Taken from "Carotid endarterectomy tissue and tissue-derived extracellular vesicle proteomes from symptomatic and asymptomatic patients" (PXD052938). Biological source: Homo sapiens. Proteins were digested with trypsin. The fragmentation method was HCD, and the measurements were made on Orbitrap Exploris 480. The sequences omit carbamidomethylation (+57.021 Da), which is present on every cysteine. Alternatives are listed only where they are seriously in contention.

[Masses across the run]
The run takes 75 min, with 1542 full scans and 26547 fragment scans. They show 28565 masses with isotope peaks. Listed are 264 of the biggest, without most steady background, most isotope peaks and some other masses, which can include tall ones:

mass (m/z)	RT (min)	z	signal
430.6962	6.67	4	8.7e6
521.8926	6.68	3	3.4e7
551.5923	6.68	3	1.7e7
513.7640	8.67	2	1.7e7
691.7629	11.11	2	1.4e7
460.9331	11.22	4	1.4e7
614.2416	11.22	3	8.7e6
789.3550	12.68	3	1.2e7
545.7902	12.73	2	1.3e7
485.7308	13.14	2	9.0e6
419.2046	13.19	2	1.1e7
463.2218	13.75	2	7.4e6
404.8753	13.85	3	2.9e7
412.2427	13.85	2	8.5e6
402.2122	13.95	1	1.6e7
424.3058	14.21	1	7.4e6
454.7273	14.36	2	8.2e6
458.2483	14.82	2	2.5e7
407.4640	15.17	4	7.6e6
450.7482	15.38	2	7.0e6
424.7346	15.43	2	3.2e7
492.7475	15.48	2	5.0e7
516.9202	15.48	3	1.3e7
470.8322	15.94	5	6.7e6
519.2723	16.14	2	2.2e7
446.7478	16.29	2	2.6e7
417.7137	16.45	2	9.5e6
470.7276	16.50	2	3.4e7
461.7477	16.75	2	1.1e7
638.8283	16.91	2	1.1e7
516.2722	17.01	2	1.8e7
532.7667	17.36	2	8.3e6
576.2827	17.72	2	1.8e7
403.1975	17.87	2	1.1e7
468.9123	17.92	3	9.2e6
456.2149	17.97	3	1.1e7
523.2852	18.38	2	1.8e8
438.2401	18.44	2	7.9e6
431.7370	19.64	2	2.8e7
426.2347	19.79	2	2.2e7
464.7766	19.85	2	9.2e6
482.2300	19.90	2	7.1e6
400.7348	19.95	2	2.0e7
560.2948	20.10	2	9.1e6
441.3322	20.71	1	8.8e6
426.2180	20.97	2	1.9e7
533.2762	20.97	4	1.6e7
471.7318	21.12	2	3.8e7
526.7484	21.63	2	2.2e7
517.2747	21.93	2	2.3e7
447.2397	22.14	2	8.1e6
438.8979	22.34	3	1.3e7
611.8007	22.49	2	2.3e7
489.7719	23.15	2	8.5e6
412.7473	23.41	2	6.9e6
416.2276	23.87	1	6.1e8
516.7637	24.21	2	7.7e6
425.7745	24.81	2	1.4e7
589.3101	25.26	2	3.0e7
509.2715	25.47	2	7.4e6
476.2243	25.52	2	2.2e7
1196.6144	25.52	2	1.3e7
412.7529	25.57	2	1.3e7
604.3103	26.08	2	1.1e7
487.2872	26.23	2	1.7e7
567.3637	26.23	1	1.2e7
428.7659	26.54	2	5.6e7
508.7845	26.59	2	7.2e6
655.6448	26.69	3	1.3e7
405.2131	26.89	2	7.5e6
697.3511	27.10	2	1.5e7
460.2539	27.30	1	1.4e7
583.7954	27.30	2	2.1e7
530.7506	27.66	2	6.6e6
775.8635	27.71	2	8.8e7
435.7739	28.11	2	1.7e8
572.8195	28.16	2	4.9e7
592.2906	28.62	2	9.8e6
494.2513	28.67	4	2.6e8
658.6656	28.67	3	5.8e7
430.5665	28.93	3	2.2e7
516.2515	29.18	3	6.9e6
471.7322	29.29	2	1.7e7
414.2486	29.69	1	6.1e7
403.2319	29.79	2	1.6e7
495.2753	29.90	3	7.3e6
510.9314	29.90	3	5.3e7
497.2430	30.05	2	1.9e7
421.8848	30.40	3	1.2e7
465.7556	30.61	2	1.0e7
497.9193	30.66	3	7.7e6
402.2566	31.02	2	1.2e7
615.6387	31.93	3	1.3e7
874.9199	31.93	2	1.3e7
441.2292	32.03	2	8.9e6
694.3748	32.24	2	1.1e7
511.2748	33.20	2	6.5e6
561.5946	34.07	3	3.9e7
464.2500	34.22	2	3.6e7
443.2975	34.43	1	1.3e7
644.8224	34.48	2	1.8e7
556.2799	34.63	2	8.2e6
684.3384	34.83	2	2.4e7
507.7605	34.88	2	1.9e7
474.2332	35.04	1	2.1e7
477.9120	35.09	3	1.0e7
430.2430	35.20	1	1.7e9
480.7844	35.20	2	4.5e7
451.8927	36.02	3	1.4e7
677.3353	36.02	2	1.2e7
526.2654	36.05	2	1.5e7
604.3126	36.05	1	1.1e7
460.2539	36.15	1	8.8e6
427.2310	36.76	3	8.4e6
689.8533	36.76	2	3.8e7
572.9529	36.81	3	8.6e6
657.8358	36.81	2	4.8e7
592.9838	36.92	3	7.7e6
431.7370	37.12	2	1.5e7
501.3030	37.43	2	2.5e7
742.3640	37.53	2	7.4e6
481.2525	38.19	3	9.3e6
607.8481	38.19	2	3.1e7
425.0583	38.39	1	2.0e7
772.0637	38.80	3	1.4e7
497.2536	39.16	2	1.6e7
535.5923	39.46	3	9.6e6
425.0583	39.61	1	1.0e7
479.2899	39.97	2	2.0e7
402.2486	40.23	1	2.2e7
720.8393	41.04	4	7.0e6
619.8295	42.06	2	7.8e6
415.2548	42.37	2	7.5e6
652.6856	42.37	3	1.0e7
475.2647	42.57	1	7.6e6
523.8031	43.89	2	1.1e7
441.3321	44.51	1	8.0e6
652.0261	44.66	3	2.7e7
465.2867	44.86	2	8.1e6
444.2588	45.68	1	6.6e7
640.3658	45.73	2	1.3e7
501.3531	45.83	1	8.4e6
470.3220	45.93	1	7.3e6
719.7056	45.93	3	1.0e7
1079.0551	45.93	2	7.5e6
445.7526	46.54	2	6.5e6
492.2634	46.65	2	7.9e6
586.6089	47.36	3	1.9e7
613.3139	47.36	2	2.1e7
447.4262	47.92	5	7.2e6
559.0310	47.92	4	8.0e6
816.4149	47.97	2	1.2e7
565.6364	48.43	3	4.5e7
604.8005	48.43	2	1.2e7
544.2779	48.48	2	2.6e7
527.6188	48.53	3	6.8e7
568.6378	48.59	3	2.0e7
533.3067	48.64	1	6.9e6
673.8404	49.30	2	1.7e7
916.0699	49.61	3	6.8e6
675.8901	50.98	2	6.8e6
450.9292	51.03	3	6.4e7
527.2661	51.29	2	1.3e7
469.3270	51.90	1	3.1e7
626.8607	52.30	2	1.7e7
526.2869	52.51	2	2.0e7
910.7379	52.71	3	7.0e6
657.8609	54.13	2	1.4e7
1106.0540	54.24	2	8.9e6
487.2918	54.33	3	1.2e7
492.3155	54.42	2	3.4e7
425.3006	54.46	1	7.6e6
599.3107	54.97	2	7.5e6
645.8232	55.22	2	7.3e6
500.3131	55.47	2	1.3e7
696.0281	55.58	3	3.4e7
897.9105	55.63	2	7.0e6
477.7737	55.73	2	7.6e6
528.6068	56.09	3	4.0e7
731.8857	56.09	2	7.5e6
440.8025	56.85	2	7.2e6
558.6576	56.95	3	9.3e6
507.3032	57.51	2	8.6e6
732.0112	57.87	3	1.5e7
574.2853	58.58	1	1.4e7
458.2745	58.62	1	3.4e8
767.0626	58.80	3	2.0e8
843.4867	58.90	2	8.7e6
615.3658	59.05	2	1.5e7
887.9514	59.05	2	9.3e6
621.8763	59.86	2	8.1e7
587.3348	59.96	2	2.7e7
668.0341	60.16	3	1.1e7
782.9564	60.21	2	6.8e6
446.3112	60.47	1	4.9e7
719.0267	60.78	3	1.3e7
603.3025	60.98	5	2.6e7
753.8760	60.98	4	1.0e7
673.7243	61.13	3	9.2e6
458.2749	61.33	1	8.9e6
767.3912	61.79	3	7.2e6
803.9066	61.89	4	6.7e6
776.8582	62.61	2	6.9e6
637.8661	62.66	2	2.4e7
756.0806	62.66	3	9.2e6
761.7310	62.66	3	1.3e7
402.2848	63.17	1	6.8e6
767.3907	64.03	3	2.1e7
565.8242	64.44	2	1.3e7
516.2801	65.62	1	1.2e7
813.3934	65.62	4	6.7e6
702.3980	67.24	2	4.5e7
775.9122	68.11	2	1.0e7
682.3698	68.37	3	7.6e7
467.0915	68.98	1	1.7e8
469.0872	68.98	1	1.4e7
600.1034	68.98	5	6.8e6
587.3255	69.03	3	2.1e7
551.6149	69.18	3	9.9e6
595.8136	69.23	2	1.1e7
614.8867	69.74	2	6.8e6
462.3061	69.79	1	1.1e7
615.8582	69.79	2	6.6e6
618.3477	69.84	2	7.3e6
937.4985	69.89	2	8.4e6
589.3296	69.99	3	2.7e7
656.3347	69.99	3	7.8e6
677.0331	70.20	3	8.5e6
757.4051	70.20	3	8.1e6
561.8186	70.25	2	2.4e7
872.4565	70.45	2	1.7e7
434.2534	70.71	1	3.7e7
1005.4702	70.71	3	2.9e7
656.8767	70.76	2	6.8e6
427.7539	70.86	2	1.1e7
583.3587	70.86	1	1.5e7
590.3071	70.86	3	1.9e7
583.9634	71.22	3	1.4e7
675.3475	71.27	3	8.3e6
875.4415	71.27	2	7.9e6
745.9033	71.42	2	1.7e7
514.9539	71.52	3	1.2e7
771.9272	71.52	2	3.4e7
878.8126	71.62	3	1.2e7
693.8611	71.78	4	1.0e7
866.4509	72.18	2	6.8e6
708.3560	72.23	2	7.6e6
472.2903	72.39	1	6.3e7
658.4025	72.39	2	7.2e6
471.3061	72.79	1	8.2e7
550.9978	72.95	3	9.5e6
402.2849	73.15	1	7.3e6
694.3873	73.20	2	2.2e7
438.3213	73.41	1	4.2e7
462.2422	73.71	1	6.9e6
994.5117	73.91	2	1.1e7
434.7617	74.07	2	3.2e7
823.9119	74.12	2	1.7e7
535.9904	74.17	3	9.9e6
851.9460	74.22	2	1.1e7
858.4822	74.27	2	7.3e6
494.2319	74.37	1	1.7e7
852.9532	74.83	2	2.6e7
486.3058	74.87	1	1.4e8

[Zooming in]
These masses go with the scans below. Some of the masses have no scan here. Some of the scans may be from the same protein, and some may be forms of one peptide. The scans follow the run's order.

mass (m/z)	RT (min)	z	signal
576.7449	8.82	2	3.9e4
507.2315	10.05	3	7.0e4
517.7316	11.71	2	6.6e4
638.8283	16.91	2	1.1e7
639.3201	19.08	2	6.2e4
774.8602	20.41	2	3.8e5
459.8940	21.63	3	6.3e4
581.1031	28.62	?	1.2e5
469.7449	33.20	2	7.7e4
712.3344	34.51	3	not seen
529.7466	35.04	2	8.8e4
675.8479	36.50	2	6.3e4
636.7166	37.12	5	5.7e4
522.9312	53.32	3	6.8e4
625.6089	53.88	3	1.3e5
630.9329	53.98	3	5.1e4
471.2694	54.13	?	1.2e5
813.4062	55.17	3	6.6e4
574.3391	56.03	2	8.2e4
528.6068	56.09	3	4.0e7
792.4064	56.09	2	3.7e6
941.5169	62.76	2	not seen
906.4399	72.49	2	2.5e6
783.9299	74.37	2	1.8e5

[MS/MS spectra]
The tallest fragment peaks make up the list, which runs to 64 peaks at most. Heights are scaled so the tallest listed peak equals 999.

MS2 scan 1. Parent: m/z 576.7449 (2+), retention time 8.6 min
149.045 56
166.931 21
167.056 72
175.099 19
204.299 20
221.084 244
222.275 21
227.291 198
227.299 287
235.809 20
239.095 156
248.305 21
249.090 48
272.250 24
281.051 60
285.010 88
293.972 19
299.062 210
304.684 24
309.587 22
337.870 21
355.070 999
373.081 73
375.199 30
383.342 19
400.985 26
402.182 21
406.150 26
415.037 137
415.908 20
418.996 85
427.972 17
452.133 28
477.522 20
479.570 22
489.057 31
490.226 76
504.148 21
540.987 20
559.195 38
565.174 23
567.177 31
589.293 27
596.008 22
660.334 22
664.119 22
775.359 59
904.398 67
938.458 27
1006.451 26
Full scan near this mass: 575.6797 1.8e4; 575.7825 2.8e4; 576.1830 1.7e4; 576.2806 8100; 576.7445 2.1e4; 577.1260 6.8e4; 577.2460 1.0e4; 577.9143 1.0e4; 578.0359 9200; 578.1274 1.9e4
First choice: M[+15.9949]TEDAVDAER
P(correct): 90%
Other candidates: none
Source protein: Complement C3 (C3, P01024)
Peak labels: 249.090 [b2] | 375.199 [y3] | 490.226 [y4] | 589.293 [y5] | 660.334 [y6] | 775.359 [y7] | 904.398 [y8]

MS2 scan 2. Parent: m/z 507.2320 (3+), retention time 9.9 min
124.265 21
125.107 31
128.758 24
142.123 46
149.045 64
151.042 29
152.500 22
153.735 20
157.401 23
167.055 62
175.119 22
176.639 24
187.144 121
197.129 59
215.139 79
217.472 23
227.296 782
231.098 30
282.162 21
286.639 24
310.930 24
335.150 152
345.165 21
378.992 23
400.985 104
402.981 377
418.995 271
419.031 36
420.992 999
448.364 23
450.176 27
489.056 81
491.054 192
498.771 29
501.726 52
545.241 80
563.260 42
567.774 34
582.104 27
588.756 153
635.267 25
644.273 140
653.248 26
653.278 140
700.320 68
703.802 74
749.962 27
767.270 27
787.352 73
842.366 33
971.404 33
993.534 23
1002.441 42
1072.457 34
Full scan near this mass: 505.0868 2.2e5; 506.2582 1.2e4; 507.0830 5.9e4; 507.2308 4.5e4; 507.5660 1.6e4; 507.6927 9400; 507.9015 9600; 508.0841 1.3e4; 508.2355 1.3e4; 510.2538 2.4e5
First choice: LTESSGSASHIDCR
P(correct): 99%
Other candidates: none
Source protein: Complement component C9 (C9, P02748)
Peak labels: 175.119 [y1] | 187.144 [a2] | 197.129 [b2-H2O] | 215.139 [b2] | 335.150 [y2] | 450.176 [y3] | 501.726 [y9 2+] | 545.241 [y10 2+] | 563.260 [y4] | 588.756 [y11 2+] | 644.273 [y12-H2O 2+] | 653.278 [y12 2+] | 700.320 [y5] | 703.802 [y13 2+] | 787.352 [y6] | 1002.441 [y9] | 1072.457 [y10-NH3]

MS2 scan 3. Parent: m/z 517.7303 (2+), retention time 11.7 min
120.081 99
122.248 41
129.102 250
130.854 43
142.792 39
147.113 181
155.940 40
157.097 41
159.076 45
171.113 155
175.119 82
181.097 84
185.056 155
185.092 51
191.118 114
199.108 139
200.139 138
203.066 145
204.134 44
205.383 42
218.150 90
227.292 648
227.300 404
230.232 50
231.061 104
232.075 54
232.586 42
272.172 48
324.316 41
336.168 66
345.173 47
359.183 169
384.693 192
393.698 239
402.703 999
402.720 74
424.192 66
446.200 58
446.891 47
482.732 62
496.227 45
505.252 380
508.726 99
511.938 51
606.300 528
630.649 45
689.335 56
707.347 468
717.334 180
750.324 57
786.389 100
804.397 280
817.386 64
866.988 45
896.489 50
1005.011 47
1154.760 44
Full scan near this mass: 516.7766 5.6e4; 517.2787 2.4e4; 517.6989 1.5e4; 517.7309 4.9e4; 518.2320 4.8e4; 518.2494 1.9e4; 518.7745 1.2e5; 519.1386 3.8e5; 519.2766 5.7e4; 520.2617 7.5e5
First choice: DDPTTGAW[+15.9949]R
P(correct): 70%
Other candidates: none
Source protein: Cadherin-13 (CDH13, P55290), if the peptide is right
Peak labels: 159.076 [int TG] | 171.113 [int PT-CO] | 175.119 [y1] | 181.097 [int PT-H2O] | 199.108 [int PT] | 203.066 [a2] | 231.061 [b2] | 345.173 [y6-H2O 2+] | 359.183 [y2-H2O] | 393.698 [y7-H2O 2+] | 402.703 [y7 2+] | 505.252 [y4] | 508.726 [p-H2O 2+] | 606.300 [y5] | 689.335 [y6-H2O] | 707.347 [y6] | 786.389 [y7-H2O] | 804.397 [y7]

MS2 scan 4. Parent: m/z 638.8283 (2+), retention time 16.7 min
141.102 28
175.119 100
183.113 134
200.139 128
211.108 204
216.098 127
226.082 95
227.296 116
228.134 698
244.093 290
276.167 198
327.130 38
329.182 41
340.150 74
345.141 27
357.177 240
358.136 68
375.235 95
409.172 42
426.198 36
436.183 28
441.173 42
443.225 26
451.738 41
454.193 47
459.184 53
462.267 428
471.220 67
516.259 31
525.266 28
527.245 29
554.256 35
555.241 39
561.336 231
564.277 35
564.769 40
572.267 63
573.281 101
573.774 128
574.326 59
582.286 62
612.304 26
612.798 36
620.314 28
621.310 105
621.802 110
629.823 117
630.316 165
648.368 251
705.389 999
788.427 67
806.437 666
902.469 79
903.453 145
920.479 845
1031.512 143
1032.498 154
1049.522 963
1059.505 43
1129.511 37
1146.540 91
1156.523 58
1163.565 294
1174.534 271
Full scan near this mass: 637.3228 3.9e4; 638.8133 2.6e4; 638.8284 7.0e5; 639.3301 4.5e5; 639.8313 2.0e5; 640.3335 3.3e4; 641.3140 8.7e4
First choice: INENTGSVSVTR
P(correct): 99%
Other candidates: none
Source protein: Cadherin-13 (CDH13, P55290)
Peak labels: 175.119 [y1] | 200.139 [a2] | 211.108 [b2-NH3] | 216.098 [int NT] | 226.082 [int NE-H2O] | 228.134 [b2] | 244.093 [int NE] | 276.167 [y2] | 327.130 [int ENT-H2O] | 329.182 [a3] | 340.150 [b3-NH3] | 345.141 [int ENT] | 357.177 [b3] | 358.136 [int NEN] | 375.235 [y3] | 443.225 [a4] | 451.738 [y9-H2O 2+] | 454.193 [b4-NH3] | 459.184 [int NENT] | 462.267 [y4] | 471.220 [b4] | 516.259 [y10-H2O 2+] | 525.266 [y10 2+] | 554.256 [b5-H2O] | 555.241 [b5-NH3] | 561.336 [y5] | 572.267 [b5] | 573.281 [y11-H2O 2+] | 573.774 [y11-NH3 2+] | 582.286 [y11 2+] | 629.823 [p-H2O 2+] | 630.316 [p-NH3 2+] | 648.368 [y6] | 705.389 [y7] | 788.427 [y8-H2O] | 806.437 [y8] | 902.469 [y9-H2O] | 903.453 [y9-NH3] | 920.479 [y9] | 1031.512 [y10-H2O] | 1032.498 [y10-NH3] | 1049.522 [y10] | 1146.540 [y11-NH3] | 1163.565 [y11]

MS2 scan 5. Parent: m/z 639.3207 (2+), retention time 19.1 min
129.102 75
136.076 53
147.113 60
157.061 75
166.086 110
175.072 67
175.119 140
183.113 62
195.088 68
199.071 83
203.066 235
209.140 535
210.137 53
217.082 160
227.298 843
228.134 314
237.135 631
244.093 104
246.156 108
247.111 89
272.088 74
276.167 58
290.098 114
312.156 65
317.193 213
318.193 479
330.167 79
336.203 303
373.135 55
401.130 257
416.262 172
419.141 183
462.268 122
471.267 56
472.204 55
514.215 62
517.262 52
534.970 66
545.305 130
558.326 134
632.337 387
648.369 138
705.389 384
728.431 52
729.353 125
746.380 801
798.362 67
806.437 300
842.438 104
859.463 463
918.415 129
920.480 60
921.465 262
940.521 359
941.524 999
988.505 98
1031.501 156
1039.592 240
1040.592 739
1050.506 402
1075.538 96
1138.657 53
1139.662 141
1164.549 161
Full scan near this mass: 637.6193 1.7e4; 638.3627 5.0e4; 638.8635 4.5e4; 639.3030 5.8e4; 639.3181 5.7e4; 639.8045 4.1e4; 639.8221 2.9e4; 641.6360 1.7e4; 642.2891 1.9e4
Relative to scan 4, this peptide measures about 0.98 Da heavier. Shared peaks include that scan's b2, y1, y2, y4, y6, y7 and y8. Moved by the same mass: that scan's b4 to 472.204, y9 to 921.465, y10 to 1050.506, y11 to 1164.549.
First choice: INEN[+0.9840]TGSVSVTR
P(correct): 98%
Other candidates: none
Source protein: Cadherin-13 (CDH13, P55290)
Peak labels: 175.119 [y1] | 228.134 [b2] | 276.167 [y2] | 462.268 [y4] | 472.204 [b4] | 648.369 [y6] | 705.389 [y7] | 798.362 [b8-H2O] | 806.437 [y8] | 921.465 [y9] | 1050.506 [y10] | 1164.549 [y11]

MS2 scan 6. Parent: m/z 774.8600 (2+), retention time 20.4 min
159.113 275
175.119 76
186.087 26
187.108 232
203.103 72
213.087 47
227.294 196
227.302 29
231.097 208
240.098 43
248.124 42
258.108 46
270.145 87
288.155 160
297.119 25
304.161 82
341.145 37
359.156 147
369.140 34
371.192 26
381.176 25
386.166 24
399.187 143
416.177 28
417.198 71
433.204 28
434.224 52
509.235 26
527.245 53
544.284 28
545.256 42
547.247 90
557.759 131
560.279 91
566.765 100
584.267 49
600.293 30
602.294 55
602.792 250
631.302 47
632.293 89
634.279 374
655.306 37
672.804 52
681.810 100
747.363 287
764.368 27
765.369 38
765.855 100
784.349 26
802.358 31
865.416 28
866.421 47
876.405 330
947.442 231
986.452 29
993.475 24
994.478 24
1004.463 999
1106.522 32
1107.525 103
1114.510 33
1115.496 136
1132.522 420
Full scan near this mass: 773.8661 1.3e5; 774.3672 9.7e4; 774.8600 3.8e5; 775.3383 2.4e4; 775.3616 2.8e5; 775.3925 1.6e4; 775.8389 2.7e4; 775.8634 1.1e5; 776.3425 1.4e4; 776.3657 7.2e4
First choice: SVTEQGAELSNEER
P(correct): 99%
Other candidates: none
Source protein: 14-3-3 protein zeta/delta (YWHAZ, P63104)
Peak labels: 159.113 [a2] | 175.119 [y1] | 186.087 [int QG] | 187.108 [b2] | 203.103 [int TE-CO] | 213.087 [int TE-H2O] | 231.097 [int TE] | 240.098 [int EQ-H2O] | 258.108 [int EQ] | 270.145 [b3-H2O] | 288.155 [b3] | 304.161 [y2] | 341.145 [int TEQ-H2O] | 359.156 [int TEQ] | 371.192 [int GAEL] | 386.166 [int EQGA] | 399.187 [b4-H2O] | 416.177 [y3-NH3] | 417.198 [b4] | 433.204 [y3] | 527.245 [b5-H2O] | 545.256 [b5] | 547.247 [y4] | 557.759 [y10-H2O 2+] | 566.765 [y10 2+] | 584.267 [b6-H2O] | 634.279 [y5] | 655.306 [b7-H2O] | 672.804 [y12-H2O 2+] | 681.810 [y12 2+] | 747.363 [y6] | 765.855 [p-H2O 2+] | 784.349 [b8-H2O] | 802.358 [b8] | 876.405 [y7] | 947.442 [y8] | 986.452 [y9-H2O] | 1004.463 [y9] | 1114.510 [y10-H2O] | 1115.496 [y10-NH3] | 1132.522 [y10]

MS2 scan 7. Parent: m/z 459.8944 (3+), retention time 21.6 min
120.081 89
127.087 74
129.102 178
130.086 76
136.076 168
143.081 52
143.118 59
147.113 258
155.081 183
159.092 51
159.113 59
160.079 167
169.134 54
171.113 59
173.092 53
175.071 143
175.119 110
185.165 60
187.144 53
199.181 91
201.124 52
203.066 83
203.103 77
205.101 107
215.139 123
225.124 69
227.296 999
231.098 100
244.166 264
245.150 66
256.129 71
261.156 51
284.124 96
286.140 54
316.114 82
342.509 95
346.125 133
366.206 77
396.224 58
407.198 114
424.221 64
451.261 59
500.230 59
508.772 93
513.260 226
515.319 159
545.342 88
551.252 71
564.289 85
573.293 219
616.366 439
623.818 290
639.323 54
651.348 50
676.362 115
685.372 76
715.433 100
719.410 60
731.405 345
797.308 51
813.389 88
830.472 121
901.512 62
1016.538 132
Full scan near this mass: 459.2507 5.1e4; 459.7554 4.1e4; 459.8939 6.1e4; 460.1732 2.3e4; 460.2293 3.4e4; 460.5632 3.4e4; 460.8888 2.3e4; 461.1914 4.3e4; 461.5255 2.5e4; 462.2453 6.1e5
First choice: MTEDAVDAERLK
P(correct): 99%
Other candidates: none
Source protein: Complement C3 (C3, P01024)
Peak labels: 129.102 [y1-H2O] | 130.086 [y1-NH3] | 147.113 [y1] | 205.101 [a2] | 286.140 [int DAV] | 316.114 [int EDA] | 346.125 [int TED] | 366.206 [y6 2+] | 451.261 [y8 2+] | 508.772 [y9 2+] | 545.342 [y4] | 564.289 [y10-H2O 2+] | 573.293 [y10 2+] | 623.818 [y11 2+] | 731.405 [y6] | 830.472 [y7] | 901.512 [y8] | 1016.538 [y9]

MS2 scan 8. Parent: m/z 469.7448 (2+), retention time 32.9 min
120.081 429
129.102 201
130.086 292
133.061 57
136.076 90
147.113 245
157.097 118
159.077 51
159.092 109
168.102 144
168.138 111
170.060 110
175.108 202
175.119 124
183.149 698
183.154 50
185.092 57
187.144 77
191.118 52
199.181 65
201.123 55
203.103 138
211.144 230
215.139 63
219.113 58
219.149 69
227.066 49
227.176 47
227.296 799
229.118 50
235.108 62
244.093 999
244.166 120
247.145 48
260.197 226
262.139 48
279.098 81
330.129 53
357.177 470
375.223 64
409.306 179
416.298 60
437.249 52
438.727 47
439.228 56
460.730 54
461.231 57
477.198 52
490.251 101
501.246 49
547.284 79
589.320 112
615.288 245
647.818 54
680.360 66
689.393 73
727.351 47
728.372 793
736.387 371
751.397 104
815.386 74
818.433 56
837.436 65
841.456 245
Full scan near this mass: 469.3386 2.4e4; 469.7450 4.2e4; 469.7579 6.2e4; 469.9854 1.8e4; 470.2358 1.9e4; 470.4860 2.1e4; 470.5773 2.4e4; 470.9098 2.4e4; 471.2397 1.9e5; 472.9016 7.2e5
First choice: TTFVDDIK
P(correct): 99%
Other candidates: none
Source protein: Complement component C9 (C9, P02748)
Peak labels: 120.081 [imm. F] | 129.102 [y1-H2O] | 130.086 [y1-NH3] | 147.113 [y1] | 175.108 [a2] | 185.092 [b2-H2O] | 203.103 [b2] | 260.197 [y2] | 330.129 [int VDD] | 375.223 [y3] | 461.231 [p-NH3 2+] | 477.198 [int FVDD] | 490.251 [y4] | 589.320 [y5] | 736.387 [y6] | 837.436 [y7]

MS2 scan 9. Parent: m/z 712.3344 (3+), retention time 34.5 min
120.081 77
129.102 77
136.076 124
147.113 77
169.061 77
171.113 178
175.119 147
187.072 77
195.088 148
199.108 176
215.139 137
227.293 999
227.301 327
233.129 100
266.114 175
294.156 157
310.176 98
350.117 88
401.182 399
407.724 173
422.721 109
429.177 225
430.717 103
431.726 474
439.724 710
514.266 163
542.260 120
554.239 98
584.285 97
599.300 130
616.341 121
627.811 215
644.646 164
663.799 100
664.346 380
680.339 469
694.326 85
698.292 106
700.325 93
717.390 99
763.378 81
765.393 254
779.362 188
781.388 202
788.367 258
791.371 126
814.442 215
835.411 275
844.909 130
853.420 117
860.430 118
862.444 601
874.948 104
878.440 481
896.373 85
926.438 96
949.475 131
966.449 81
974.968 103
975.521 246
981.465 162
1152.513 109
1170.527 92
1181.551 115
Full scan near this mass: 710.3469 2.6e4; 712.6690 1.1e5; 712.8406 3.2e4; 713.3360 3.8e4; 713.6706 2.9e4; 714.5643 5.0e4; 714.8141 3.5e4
First choice: EGPYIGHVMEGSPTGTTVM[+15.9949]R
P(correct): 99%
Other candidates: none
Source protein: Cadherin-13 (CDH13, P55290)
Peak labels: 136.076 [imm. Y] | 169.061 [b2-H2O] | 175.119 [y1] | 187.072 [b2] | 266.114 [b3-H2O] | 294.156 [int GHV] | 407.724 [y8-CH4SO 2+] | 429.177 [b4-H2O] | 430.717 [y8-H2O 2+] | 439.724 [y8 2+] | 542.260 [b5-H2O] | 616.341 [y6-CH4SO] | 680.339 [y6] | 717.390 [y7-CH4SO] | 763.378 [y7-H2O] | 779.362 [y15-H2O 2+] | 781.388 [y7] | 788.367 [y15 2+] | 814.442 [y8-CH4SO] | 835.411 [b8-H2O] | 844.909 [y16 2+] | 853.420 [b8] | 860.430 [y8-H2O] | 878.440 [y8] | 926.438 [y17 2+] | 966.449 [b9-H2O] | 974.968 [y18 2+] | 1152.513 [b11-H2O] | 1170.527 [b11]

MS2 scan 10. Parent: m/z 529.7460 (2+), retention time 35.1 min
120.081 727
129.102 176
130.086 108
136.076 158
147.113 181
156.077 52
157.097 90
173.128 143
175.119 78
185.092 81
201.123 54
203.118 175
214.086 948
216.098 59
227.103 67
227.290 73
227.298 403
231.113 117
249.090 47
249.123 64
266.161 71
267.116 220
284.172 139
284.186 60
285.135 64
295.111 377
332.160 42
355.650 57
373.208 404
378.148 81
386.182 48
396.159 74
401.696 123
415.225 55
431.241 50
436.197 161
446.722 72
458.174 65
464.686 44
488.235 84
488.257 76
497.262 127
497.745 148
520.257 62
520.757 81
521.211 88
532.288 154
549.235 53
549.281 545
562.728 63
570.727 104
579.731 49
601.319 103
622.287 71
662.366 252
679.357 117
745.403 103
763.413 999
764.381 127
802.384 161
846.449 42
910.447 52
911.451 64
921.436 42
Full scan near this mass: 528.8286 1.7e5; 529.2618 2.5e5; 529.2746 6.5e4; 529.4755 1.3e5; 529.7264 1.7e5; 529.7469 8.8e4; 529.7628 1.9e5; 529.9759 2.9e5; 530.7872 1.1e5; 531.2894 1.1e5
First choice: M[+15.9949]FYIDPEK
P(correct): 99%
Other candidates: none
Source protein: Cadherin-13 (CDH13, P55290)
Peak labels: 120.081 [imm. F] | 129.102 [y1-H2O] | 130.086 [y1-NH3] | 136.076 [imm. Y] | 147.113 [y1] | 231.113 [b2-CH4SO] | 267.116 [a2] | 295.111 [b2] | 373.208 [y3] | 458.174 [b3] | 488.235 [y4] | 497.745 [p-CH4SO 2+] | 601.319 [y5] | 622.287 [b5-CH4SO] | 764.381 [y6] | 911.451 [y7]

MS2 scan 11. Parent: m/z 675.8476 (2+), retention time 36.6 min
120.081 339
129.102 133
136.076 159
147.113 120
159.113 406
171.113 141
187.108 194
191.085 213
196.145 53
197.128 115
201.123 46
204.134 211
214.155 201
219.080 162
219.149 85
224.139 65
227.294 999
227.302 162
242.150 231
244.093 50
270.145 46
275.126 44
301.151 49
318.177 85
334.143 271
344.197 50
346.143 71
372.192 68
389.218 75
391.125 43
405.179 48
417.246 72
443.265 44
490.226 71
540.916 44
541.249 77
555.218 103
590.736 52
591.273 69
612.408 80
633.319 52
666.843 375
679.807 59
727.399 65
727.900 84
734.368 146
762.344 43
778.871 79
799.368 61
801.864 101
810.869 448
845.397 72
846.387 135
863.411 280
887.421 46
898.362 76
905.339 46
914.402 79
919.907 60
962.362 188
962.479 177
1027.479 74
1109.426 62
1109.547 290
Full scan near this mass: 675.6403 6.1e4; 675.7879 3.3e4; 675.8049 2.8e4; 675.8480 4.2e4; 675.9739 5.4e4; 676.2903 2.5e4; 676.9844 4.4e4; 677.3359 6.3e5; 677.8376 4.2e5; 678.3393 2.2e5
First choice: QLFVETTDVNGK
P(correct): 99%
Other candidates: none
Source protein: Cadherin-13 (CDH13, P55290)
Peak labels: 120.081 [imm. F] | 129.102 [y1-H2O] | 147.113 [y1] | 187.108 [y2-NH3] | 204.134 [y2] | 214.155 [a2] | 224.139 [b2-H2O] | 242.150 [b2] | 301.151 [y3-NH3] | 318.177 [y3] | 372.192 [b3-NH3] | 389.218 [b3] | 417.246 [y4] | 633.319 [y6] | 666.843 [p-H2O 2+] | 734.368 [y7] | 845.397 [y8-H2O] | 846.387 [y8-NH3] | 863.411 [y8] | 962.479 [y9] | 1109.547 [y10]

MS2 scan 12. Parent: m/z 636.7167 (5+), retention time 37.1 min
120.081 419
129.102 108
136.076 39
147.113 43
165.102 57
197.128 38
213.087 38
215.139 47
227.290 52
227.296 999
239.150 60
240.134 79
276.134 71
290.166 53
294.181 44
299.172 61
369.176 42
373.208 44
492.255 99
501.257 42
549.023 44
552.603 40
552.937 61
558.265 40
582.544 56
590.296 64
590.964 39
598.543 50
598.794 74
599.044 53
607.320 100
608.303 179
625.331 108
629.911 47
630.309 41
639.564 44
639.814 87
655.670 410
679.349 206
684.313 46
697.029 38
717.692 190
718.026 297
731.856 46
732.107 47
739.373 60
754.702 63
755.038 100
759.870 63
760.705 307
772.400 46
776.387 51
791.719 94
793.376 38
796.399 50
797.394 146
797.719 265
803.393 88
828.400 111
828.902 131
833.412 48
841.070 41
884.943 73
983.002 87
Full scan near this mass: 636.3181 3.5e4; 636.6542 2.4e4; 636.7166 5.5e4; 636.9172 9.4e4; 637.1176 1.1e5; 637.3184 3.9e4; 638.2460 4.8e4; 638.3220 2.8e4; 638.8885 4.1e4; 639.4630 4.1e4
First choice: QKPDGVFQEDAPVIHQEM[+15.9949]IGGLRNNNEK
P(correct): 90%
Other candidates: none
Source protein: Complement C3 (C3, P01024)
Peak labels: 120.081 [b2-H2O 2+] | 129.102 [y1-H2O] | 147.113 [y1] | 197.128 [int PV] | 213.087 [int PD] | 239.150 [b2-H2O] | 240.134 [b2-NH3] | 276.134 [int FQ] | 369.176 [int PDGV] | 492.255 [y9-H2O 2+] | 501.257 [y9 2+] | 552.603 [y14 3+] | 552.937 [y14 3+ isotope] | 590.296 [y15 3+] | 607.320 [b6-H2O] | 608.303 [b6-NH3] | 625.331 [b6] | 655.670 [y17 3+] | 679.349 [y18 3+] | 717.692 [y19 3+] | 718.026 [y19 3+ isotope] | 759.870 [y13 2+] | 760.705 [y20 3+] | 772.400 [b7] | 796.399 [y14-CH4SO 2+] | 803.393 [y21 3+] | 828.400 [y14 2+] | 828.902 [y14 2+ isotope] | 884.943 [y15 2+] | 983.002 [y17 2+]

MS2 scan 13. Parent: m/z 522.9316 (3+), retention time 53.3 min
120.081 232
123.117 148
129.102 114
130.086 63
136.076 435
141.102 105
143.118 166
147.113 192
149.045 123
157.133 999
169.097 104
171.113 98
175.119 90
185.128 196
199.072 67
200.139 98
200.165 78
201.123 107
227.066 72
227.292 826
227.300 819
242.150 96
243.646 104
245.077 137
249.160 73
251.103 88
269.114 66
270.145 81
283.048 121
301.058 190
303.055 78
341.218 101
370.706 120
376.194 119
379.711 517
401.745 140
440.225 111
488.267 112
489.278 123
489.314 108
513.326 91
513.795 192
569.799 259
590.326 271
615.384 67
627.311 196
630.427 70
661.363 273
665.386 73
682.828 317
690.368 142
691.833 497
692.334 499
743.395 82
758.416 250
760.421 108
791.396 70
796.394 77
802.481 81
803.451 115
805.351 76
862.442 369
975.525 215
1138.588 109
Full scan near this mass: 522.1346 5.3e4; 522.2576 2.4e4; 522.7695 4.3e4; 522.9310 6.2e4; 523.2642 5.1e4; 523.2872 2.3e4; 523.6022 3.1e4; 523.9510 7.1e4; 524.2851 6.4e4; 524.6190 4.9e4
First choice: AIEDYIN[-17.0265]EFSVRK
P(correct): 70%
Other candidates: none
Source protein: Complement component C9 (C9, P02748), if the peptide is right
Peak labels: 120.081 [imm. F] | 129.102 [y1-H2O] | 130.086 [y1-NH3] | 136.076 [imm. Y] | 147.113 [y1] | 157.133 [a2] | 185.128 [b2] | 488.267 [y8 2+] | 489.314 [y4] | 569.799 [y9 2+] | 627.311 [y10 2+] | 682.828 [y11-H2O 2+] | 691.833 [y11 2+] | 692.334 [y11 2+ isotope] | 862.442 [y7] | 975.525 [y8] | 1138.588 [y9]

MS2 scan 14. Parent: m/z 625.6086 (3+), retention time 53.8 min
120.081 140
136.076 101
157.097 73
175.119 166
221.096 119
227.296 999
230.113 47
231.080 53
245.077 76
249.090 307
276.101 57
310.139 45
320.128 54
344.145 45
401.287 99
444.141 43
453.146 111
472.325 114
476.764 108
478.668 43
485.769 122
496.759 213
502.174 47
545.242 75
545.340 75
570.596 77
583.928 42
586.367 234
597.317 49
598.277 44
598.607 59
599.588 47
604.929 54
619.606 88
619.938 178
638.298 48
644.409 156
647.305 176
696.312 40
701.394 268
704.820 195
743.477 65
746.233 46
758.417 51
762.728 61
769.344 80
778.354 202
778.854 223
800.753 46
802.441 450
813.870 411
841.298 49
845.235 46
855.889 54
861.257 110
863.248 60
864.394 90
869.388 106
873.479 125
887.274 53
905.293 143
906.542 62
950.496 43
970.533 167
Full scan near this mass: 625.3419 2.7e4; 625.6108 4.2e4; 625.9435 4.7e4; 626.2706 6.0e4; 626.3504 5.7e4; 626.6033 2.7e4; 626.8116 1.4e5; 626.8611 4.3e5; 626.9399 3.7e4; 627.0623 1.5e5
First choice: M[+15.9949]TAFDADDPATDNALLR, carrying a sodium ion in place of a proton (+21.982 Da) at an undetermined site
P(correct): 90%
Other candidates: none
Source protein: Cadherin-13 (CDH13, P55290)
Peak labels: 120.081 [imm. F] | 175.119 [y1] | 221.096 [a2] | 231.080 [b2-H2O] | 249.090 [b2] | 320.128 [b3] | 401.287 [y3] | 472.325 [y4] | 476.764 [y9-H2O 2+] | 485.769 [y9 2+] | 586.367 [y5] | 619.606 [p-H2O 3+] | 619.938 [p-NH3 3+] | 638.298 [y12-H2O 2+] | 647.305 [y12 2+] | 696.312 [y13-NH3 2+] | 701.394 [y6] | 704.820 [y13 2+] | 769.344 [y14-H2O 2+] | 778.354 [y14 2+] | 778.854 [y14 2+ isotope] | 802.441 [y7] | 813.870 [y15 2+] | 841.298 [b8-CH4SO] | 855.889 [y16-NH3 2+] | 864.394 [y16 2+] | 873.479 [y8] | 905.293 [b8] | 970.533 [y9]

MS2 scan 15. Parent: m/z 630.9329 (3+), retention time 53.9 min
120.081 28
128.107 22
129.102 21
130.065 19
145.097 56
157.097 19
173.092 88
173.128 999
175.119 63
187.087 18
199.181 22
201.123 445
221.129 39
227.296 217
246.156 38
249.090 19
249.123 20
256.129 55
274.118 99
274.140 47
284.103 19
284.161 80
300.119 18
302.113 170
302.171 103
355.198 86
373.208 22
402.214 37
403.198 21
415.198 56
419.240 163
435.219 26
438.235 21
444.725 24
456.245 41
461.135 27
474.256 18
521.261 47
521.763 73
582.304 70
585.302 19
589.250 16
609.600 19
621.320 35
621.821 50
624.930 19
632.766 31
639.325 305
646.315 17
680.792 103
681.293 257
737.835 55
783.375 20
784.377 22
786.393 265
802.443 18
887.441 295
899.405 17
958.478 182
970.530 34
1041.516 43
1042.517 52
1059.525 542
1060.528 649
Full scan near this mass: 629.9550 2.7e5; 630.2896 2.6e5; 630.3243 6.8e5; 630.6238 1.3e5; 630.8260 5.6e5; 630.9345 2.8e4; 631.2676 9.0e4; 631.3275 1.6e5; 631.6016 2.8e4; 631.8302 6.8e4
First choice: M[+15.9949]TAFDADDPATDNALLR with a calcium ion in place of two protons (+37.947 Da) (unlocalised)
P(correct): 25%
Other candidates: none
Source protein: Cadherin-13 (CDH13, P55290), if the peptide is right
Peak labels: 120.081 [imm. F] | 175.119 [y1] | 249.090 [b2] | 256.129 [b3-CH4SO] | 302.113 [b3-H2O] | 403.198 [b4-CH4SO] | 609.600 [p-CH4SO 3+] | 624.930 [p-H2O 3+] | 802.443 [y7] | 970.530 [y9]

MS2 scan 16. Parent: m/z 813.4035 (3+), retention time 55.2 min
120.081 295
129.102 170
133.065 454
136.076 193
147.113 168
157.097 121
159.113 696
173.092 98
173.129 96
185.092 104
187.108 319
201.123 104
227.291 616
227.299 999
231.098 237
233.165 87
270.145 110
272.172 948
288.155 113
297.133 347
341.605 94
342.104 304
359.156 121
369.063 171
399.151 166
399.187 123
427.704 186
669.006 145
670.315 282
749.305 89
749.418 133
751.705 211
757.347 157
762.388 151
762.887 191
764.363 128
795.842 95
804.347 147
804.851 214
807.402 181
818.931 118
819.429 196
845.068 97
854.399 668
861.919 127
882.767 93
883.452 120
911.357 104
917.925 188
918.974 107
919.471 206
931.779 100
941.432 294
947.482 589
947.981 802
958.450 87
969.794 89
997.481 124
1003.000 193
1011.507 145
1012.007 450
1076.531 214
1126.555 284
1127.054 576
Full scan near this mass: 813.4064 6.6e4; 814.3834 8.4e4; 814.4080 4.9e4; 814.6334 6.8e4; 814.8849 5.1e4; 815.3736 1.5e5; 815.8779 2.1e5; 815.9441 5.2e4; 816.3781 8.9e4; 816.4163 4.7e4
First choice: SVTEQGAELSNEERN[+0.9840]LLSVAYK
P(correct): 50%
Other candidates: SVTEQGAELSN[+0.9840]EERNLLSVAYK (confidence 35%)
Source protein: 14-3-3 protein zeta/delta (YWHAZ, P63104), if the peptide is right
Peak labels (best match): 129.102 [y1-H2O] | 136.076 [imm. Y] | 147.113 [y1] | 159.113 [a2] | 187.108 [b2] | 270.145 [b3-H2O] | 288.155 [b3] | 359.156 [int TEQ] | 399.187 [b4-H2O] | 757.347 [b14-NH3 2+] | 762.388 [y13 2+] | 762.887 [y13 2+ isotope] | 807.402 [p-H2O 3+] | 818.931 [y14 2+] | 819.429 [y14 2+ isotope] | 883.452 [y15 2+] | 918.974 [y16 2+] | 919.471 [y16 2+ isotope] | 947.482 [y17 2+] | 947.981 [y17 2+ isotope] | 1003.000 [y18-NH3 2+] | 1011.507 [y18 2+] | 1126.555 [y20 2+] | 1127.054 [y20 2+ isotope]

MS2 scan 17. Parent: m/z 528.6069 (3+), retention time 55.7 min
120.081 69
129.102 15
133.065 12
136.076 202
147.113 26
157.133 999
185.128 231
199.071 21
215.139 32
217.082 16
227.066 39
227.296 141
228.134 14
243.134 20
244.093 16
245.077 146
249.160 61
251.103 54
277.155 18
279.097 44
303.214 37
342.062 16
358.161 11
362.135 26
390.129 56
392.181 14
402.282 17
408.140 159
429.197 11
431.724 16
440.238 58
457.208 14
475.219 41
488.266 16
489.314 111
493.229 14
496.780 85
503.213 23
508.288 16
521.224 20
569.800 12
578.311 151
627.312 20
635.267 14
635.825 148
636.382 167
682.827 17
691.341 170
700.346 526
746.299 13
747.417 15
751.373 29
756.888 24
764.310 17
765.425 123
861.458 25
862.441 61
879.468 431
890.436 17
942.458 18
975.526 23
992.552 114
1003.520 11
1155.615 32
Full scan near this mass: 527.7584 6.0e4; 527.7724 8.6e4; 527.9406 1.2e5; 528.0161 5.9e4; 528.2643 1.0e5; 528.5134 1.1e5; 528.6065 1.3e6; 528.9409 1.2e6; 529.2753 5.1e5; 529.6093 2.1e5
First choice: AIEDYINEFSVRK
P(correct): 99%
Other candidates: none
Source protein: Complement component C9 (C9, P02748)
Peak labels: 120.081 [imm. F] | 129.102 [y1-H2O] | 136.076 [imm. Y] | 147.113 [y1] | 157.133 [a2] | 185.128 [b2] | 215.139 [int IE-CO] | 217.082 [int ED-CO] | 227.066 [int ED-H2O] | 228.134 [int IN] | 243.134 [int IE] | 244.093 [int NE] | 245.077 [int ED] | 249.160 [int YI-CO] | 251.103 [int DY-CO] | 277.155 [int YI] | 279.097 [int DY] | 303.214 [y2] | 358.161 [int IED] | 390.129 [int EDY-H2O] | 392.181 [int DYI] | 402.282 [y3] | 408.140 [int EDY] | 429.197 [b4] | 431.724 [y7-NH3 2+] | 440.238 [y7 2+] | 488.266 [y8-NH3 2+] | 489.314 [y4] | 496.780 [y8 2+] | 521.224 [int IEDY] | 569.800 [y9-NH3 2+] | 578.311 [y9 2+] | 627.312 [y10-NH3 2+] | 635.825 [y10 2+] | 636.382 [y5] | 691.341 [y11-H2O 2+] | 700.346 [y11 2+] | 747.417 [y6-H2O] | 756.888 [y12 2+] | 765.425 [y6] | 861.458 [y7-H2O] | 862.441 [y7-NH3] | 879.468 [y7] | 975.526 [y8-NH3] | 992.552 [y8] | 1155.615 [y9]

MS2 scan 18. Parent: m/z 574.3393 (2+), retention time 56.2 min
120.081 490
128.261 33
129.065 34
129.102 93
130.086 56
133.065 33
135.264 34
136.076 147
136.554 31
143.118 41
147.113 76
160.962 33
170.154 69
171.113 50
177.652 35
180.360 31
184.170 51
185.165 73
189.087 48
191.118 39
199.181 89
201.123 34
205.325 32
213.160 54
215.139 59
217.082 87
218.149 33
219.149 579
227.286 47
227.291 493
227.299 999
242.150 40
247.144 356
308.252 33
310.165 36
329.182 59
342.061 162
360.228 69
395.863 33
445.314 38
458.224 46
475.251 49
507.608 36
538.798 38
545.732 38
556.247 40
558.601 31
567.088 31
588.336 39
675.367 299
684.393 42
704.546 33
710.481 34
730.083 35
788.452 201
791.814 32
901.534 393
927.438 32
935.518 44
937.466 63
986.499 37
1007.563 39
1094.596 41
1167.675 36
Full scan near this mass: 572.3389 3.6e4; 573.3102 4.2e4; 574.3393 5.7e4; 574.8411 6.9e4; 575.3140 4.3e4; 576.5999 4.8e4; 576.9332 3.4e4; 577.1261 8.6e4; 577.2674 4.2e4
First choice: FVLISLQEAK
P(correct): 99%
Other candidates: none
Source protein: Complement C3 (C3, P01024)
Peak labels: 120.081 [imm. F] | 129.102 [y1-H2O] | 130.086 [y1-NH3] | 147.113 [y1] | 185.165 [int VL-CO] | 201.123 [y2-NH3] | 213.160 [int VL] | 218.149 [y2] | 219.149 [a2] | 242.150 [int LQ] | 247.144 [b2] | 329.182 [y3-H2O] | 360.228 [b3] | 458.224 [y4-NH3] | 475.251 [y4] | 588.336 [y5] | 675.367 [y6] | 788.452 [y7] | 901.534 [y8]

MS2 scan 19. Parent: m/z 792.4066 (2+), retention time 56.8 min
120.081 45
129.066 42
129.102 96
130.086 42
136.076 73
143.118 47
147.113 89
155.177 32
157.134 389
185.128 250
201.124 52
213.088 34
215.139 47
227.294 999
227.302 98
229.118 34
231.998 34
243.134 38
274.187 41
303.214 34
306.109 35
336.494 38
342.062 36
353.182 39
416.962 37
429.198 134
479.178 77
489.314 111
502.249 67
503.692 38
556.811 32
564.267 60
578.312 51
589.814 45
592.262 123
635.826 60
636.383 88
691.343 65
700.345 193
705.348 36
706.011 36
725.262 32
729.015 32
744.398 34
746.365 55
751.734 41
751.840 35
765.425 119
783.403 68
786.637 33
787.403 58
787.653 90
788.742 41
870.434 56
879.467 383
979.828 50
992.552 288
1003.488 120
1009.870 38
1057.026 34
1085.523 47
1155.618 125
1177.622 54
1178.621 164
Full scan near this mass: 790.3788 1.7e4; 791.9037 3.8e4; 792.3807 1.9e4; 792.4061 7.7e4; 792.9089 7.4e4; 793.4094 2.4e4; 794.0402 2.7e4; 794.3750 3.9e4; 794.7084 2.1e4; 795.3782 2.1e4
The same neutral mass as scan 17, at another charge. Recurring here: that scan's y5, y6, y7, y8, y9, y9 2+, y10 2+ and y11 2+.
First choice: AIEDYINEFSVRK
P(correct): 99%
Other candidates: none
Source protein: Complement component C9 (C9, P02748)
Peak labels: 120.081 [imm. F] | 129.102 [y1-H2O] | 130.086 [y1-NH3] | 136.076 [imm. Y] | 147.113 [y1] | 157.134 [a2] | 185.128 [b2] | 215.139 [int IE-CO] | 243.134 [int IE] | 303.214 [y2] | 429.198 [b4] | 489.314 [y4] | 564.267 [a5] | 578.312 [y9 2+] | 592.262 [b5] | 635.826 [y10 2+] | 636.383 [y5] | 691.343 [y11-H2O 2+] | 700.345 [y11 2+] | 705.348 [b6] | 765.425 [y6] | 783.403 [p-H2O 2+] | 879.467 [y7] | 992.552 [y8] | 1155.618 [y9]

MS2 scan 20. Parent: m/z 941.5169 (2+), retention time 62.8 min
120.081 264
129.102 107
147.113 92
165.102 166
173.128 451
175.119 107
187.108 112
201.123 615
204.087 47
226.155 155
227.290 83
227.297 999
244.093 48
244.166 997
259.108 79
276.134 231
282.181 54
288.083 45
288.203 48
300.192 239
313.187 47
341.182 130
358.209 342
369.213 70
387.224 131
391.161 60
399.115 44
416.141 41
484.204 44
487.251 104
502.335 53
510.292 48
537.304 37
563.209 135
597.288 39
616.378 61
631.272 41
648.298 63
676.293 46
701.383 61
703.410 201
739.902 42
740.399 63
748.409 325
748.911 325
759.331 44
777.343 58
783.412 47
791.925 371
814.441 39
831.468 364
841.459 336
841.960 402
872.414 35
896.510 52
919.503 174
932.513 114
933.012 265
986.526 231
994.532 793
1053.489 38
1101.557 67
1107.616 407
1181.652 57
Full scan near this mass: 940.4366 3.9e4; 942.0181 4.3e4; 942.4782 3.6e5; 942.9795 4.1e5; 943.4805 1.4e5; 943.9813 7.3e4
First choice: TVVSPALLDRETLENPK
P(correct): 99%
Other candidates: none
Source protein: Cadherin-13 (CDH13, P55290)
Peak labels: 129.102 [y1-H2O] | 147.113 [y1] | 173.128 [a2] | 187.108 [int VS] | 201.123 [b2] | 226.155 [y2-H2O] | 244.093 [int EN] | 244.166 [y2] | 282.181 [b3-H2O] | 300.192 [b3] | 341.182 [y3-NH3] | 358.209 [y3] | 369.213 [b4-H2O] | 387.224 [b4] | 487.251 [y4] | 510.292 [int PALLD] | 537.304 [b6-H2O] | 701.383 [y6] | 739.902 [y13-NH3 2+] | 740.399 [y13-NH3 2+ isotope] | 748.409 [y13 2+] | 748.911 [y13 2+ isotope] | 783.412 [y14-NH3 2+] | 791.925 [y14 2+] | 841.459 [y15 2+] | 841.960 [y15 2+ isotope] | 896.510 [b9] | 932.513 [p-H2O 2+] | 933.012 [p-NH3 2+] | 986.526 [y8] | 1101.557 [y9] | 1181.652 [b11]

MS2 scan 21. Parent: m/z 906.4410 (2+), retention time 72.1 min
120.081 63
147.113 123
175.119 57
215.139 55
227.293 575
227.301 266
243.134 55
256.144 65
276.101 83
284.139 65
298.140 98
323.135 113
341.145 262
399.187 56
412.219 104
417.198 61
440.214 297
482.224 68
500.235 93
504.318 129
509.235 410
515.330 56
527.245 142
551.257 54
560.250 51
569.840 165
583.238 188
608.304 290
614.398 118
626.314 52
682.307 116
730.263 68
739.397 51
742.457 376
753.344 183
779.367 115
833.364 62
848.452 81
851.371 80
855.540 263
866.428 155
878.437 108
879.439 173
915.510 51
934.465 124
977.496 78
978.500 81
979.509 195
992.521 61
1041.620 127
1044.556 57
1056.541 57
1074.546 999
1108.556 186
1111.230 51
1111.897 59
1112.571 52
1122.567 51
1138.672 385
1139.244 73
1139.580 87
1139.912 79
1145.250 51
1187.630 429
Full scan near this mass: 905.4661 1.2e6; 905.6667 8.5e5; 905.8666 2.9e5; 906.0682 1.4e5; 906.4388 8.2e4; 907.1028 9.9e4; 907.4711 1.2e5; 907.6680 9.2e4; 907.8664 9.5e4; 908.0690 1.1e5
First choice: DSITTWEILAVSM[+15.9949]SDK
P(correct): 99%
Other candidates: none
Source protein: Complement C3 (C3, P01024)
Peak labels: 147.113 [y1] | 298.140 [b3-H2O] | 399.187 [b4-H2O] | 417.198 [b4] | 500.235 [b5-H2O] | 583.238 [y5] | 682.307 [y6] | 753.344 [y7] | 833.364 [b7] | 866.428 [y8] | 915.510 [y9-CH4SO] | 979.509 [y9] | 1044.556 [y10-CH4SO] | 1108.556 [y10] | 1112.571 [b10-H2O]

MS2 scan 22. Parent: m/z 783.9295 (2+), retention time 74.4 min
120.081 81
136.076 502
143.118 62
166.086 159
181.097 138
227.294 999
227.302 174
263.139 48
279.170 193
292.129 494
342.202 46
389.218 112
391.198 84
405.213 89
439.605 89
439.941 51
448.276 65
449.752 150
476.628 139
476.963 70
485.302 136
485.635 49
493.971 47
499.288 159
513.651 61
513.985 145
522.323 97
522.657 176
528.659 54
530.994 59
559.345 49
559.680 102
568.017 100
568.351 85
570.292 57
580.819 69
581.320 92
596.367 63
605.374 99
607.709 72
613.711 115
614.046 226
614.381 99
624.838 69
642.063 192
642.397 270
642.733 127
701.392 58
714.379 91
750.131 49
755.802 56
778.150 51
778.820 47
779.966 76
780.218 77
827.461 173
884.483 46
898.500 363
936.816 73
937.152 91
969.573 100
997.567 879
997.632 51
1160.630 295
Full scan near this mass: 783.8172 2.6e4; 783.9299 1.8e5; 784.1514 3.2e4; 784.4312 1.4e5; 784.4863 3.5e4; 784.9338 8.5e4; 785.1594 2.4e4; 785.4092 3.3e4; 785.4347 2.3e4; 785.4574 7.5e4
First choice: TLDREVIAVYQLF
P(correct): 99%
Other candidates: none
Source protein: Cadherin-13 (CDH13, P55290)
Peak labels: 120.081 [imm. F] | 136.076 [imm. Y] | 166.086 [y1] | 279.170 [y2] | 342.202 [int EVI] | 389.218 [y3-H2O] | 391.198 [int VYQ] | 405.213 [int YQL] | 449.752 [b8 2+] | 499.288 [b9 2+] | 570.292 [y4] | 580.819 [b10 2+] | 581.320 [b10 2+ isotope] | 701.392 [b12 2+] | 714.379 [b6] | 827.461 [b7] | 898.500 [b8] | 969.573 [a9] | 997.567 [b9] | 1160.630 [b10]

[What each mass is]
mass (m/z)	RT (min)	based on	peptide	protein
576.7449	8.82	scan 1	M[+15.9949]TEDAVDAER	C3
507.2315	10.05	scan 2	LTESSGSASHIDCR	C9
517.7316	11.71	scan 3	DDPTTGAW[+15.9949]R (uncertain)	CDH13, if the peptide is right
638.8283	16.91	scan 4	INENTGSVSVTR	CDH13
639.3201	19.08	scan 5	INEN[+0.9840]TGSVSVTR	CDH13
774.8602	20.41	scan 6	SVTEQGAELSNEER	YWHAZ
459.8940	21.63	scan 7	MTEDAVDAERLK	C3
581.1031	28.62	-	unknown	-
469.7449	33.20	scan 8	TTFVDDIK	C9
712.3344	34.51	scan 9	EGPYIGHVMEGSPTGTTVM[+15.9949]R	CDH13
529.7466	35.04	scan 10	M[+15.9949]FYIDPEK	CDH13
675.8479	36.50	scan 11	QLFVETTDVNGK	CDH13
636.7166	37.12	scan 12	QKPDGVFQEDAPVIHQEM[+15.9949]IGGLRNNNEK	C3
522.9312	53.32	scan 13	AIEDYIN[-17.0265]EFSVRK (uncertain)	C9, if the peptide is right
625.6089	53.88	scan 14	M[+15.9949]TAFDADDPATDNALLR + a sodium ion in place of a proton (+21.982 Da) (site open)	CDH13
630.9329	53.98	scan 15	M[+15.9949]TAFDADDPATDNALLR + a calcium ion in place of two protons (+37.947 Da) (site open) (only a guess)	CDH13, if the peptide is right
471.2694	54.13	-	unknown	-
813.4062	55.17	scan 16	SVTEQGAELSNEERN[+0.9840]LLSVAYK (only a guess)	YWHAZ, if the peptide is right
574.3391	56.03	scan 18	FVLISLQEAK	C3
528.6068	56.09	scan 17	AIEDYINEFSVRK	C9
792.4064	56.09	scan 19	AIEDYINEFSVRK	C9
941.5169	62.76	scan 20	TVVSPALLDRETLENPK	CDH13
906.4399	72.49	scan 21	DSITTWEILAVSM[+15.9949]SDK	C3
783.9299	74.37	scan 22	TLDREVIAVYQLF	CDH13

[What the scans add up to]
- Scans 1, 7, 12, 18 and 21: 5 peptides of Complement C3 (C3, P01024). These scans cover residues 797-812, 990-1001, 1112-1139 and 1146-1155 of its 1663 residues.
- Scans 2, 8, 17 and 19: 3 peptides of Complement component C9 (C9, P02748). These scans cover residues 31-44, 317-324 and 497-509 of its 559 residues. Scan 13 may belong here too.
- Scans 4, 5, 9, 10, 11, 14, 20 and 22: 7 peptides of Cadherin-13 (CDH13, P55290). These scans cover residues 190-223, 247-283, 298-305 and 310-326 of its 713 residues. Scans 3 and 15 may belong here too.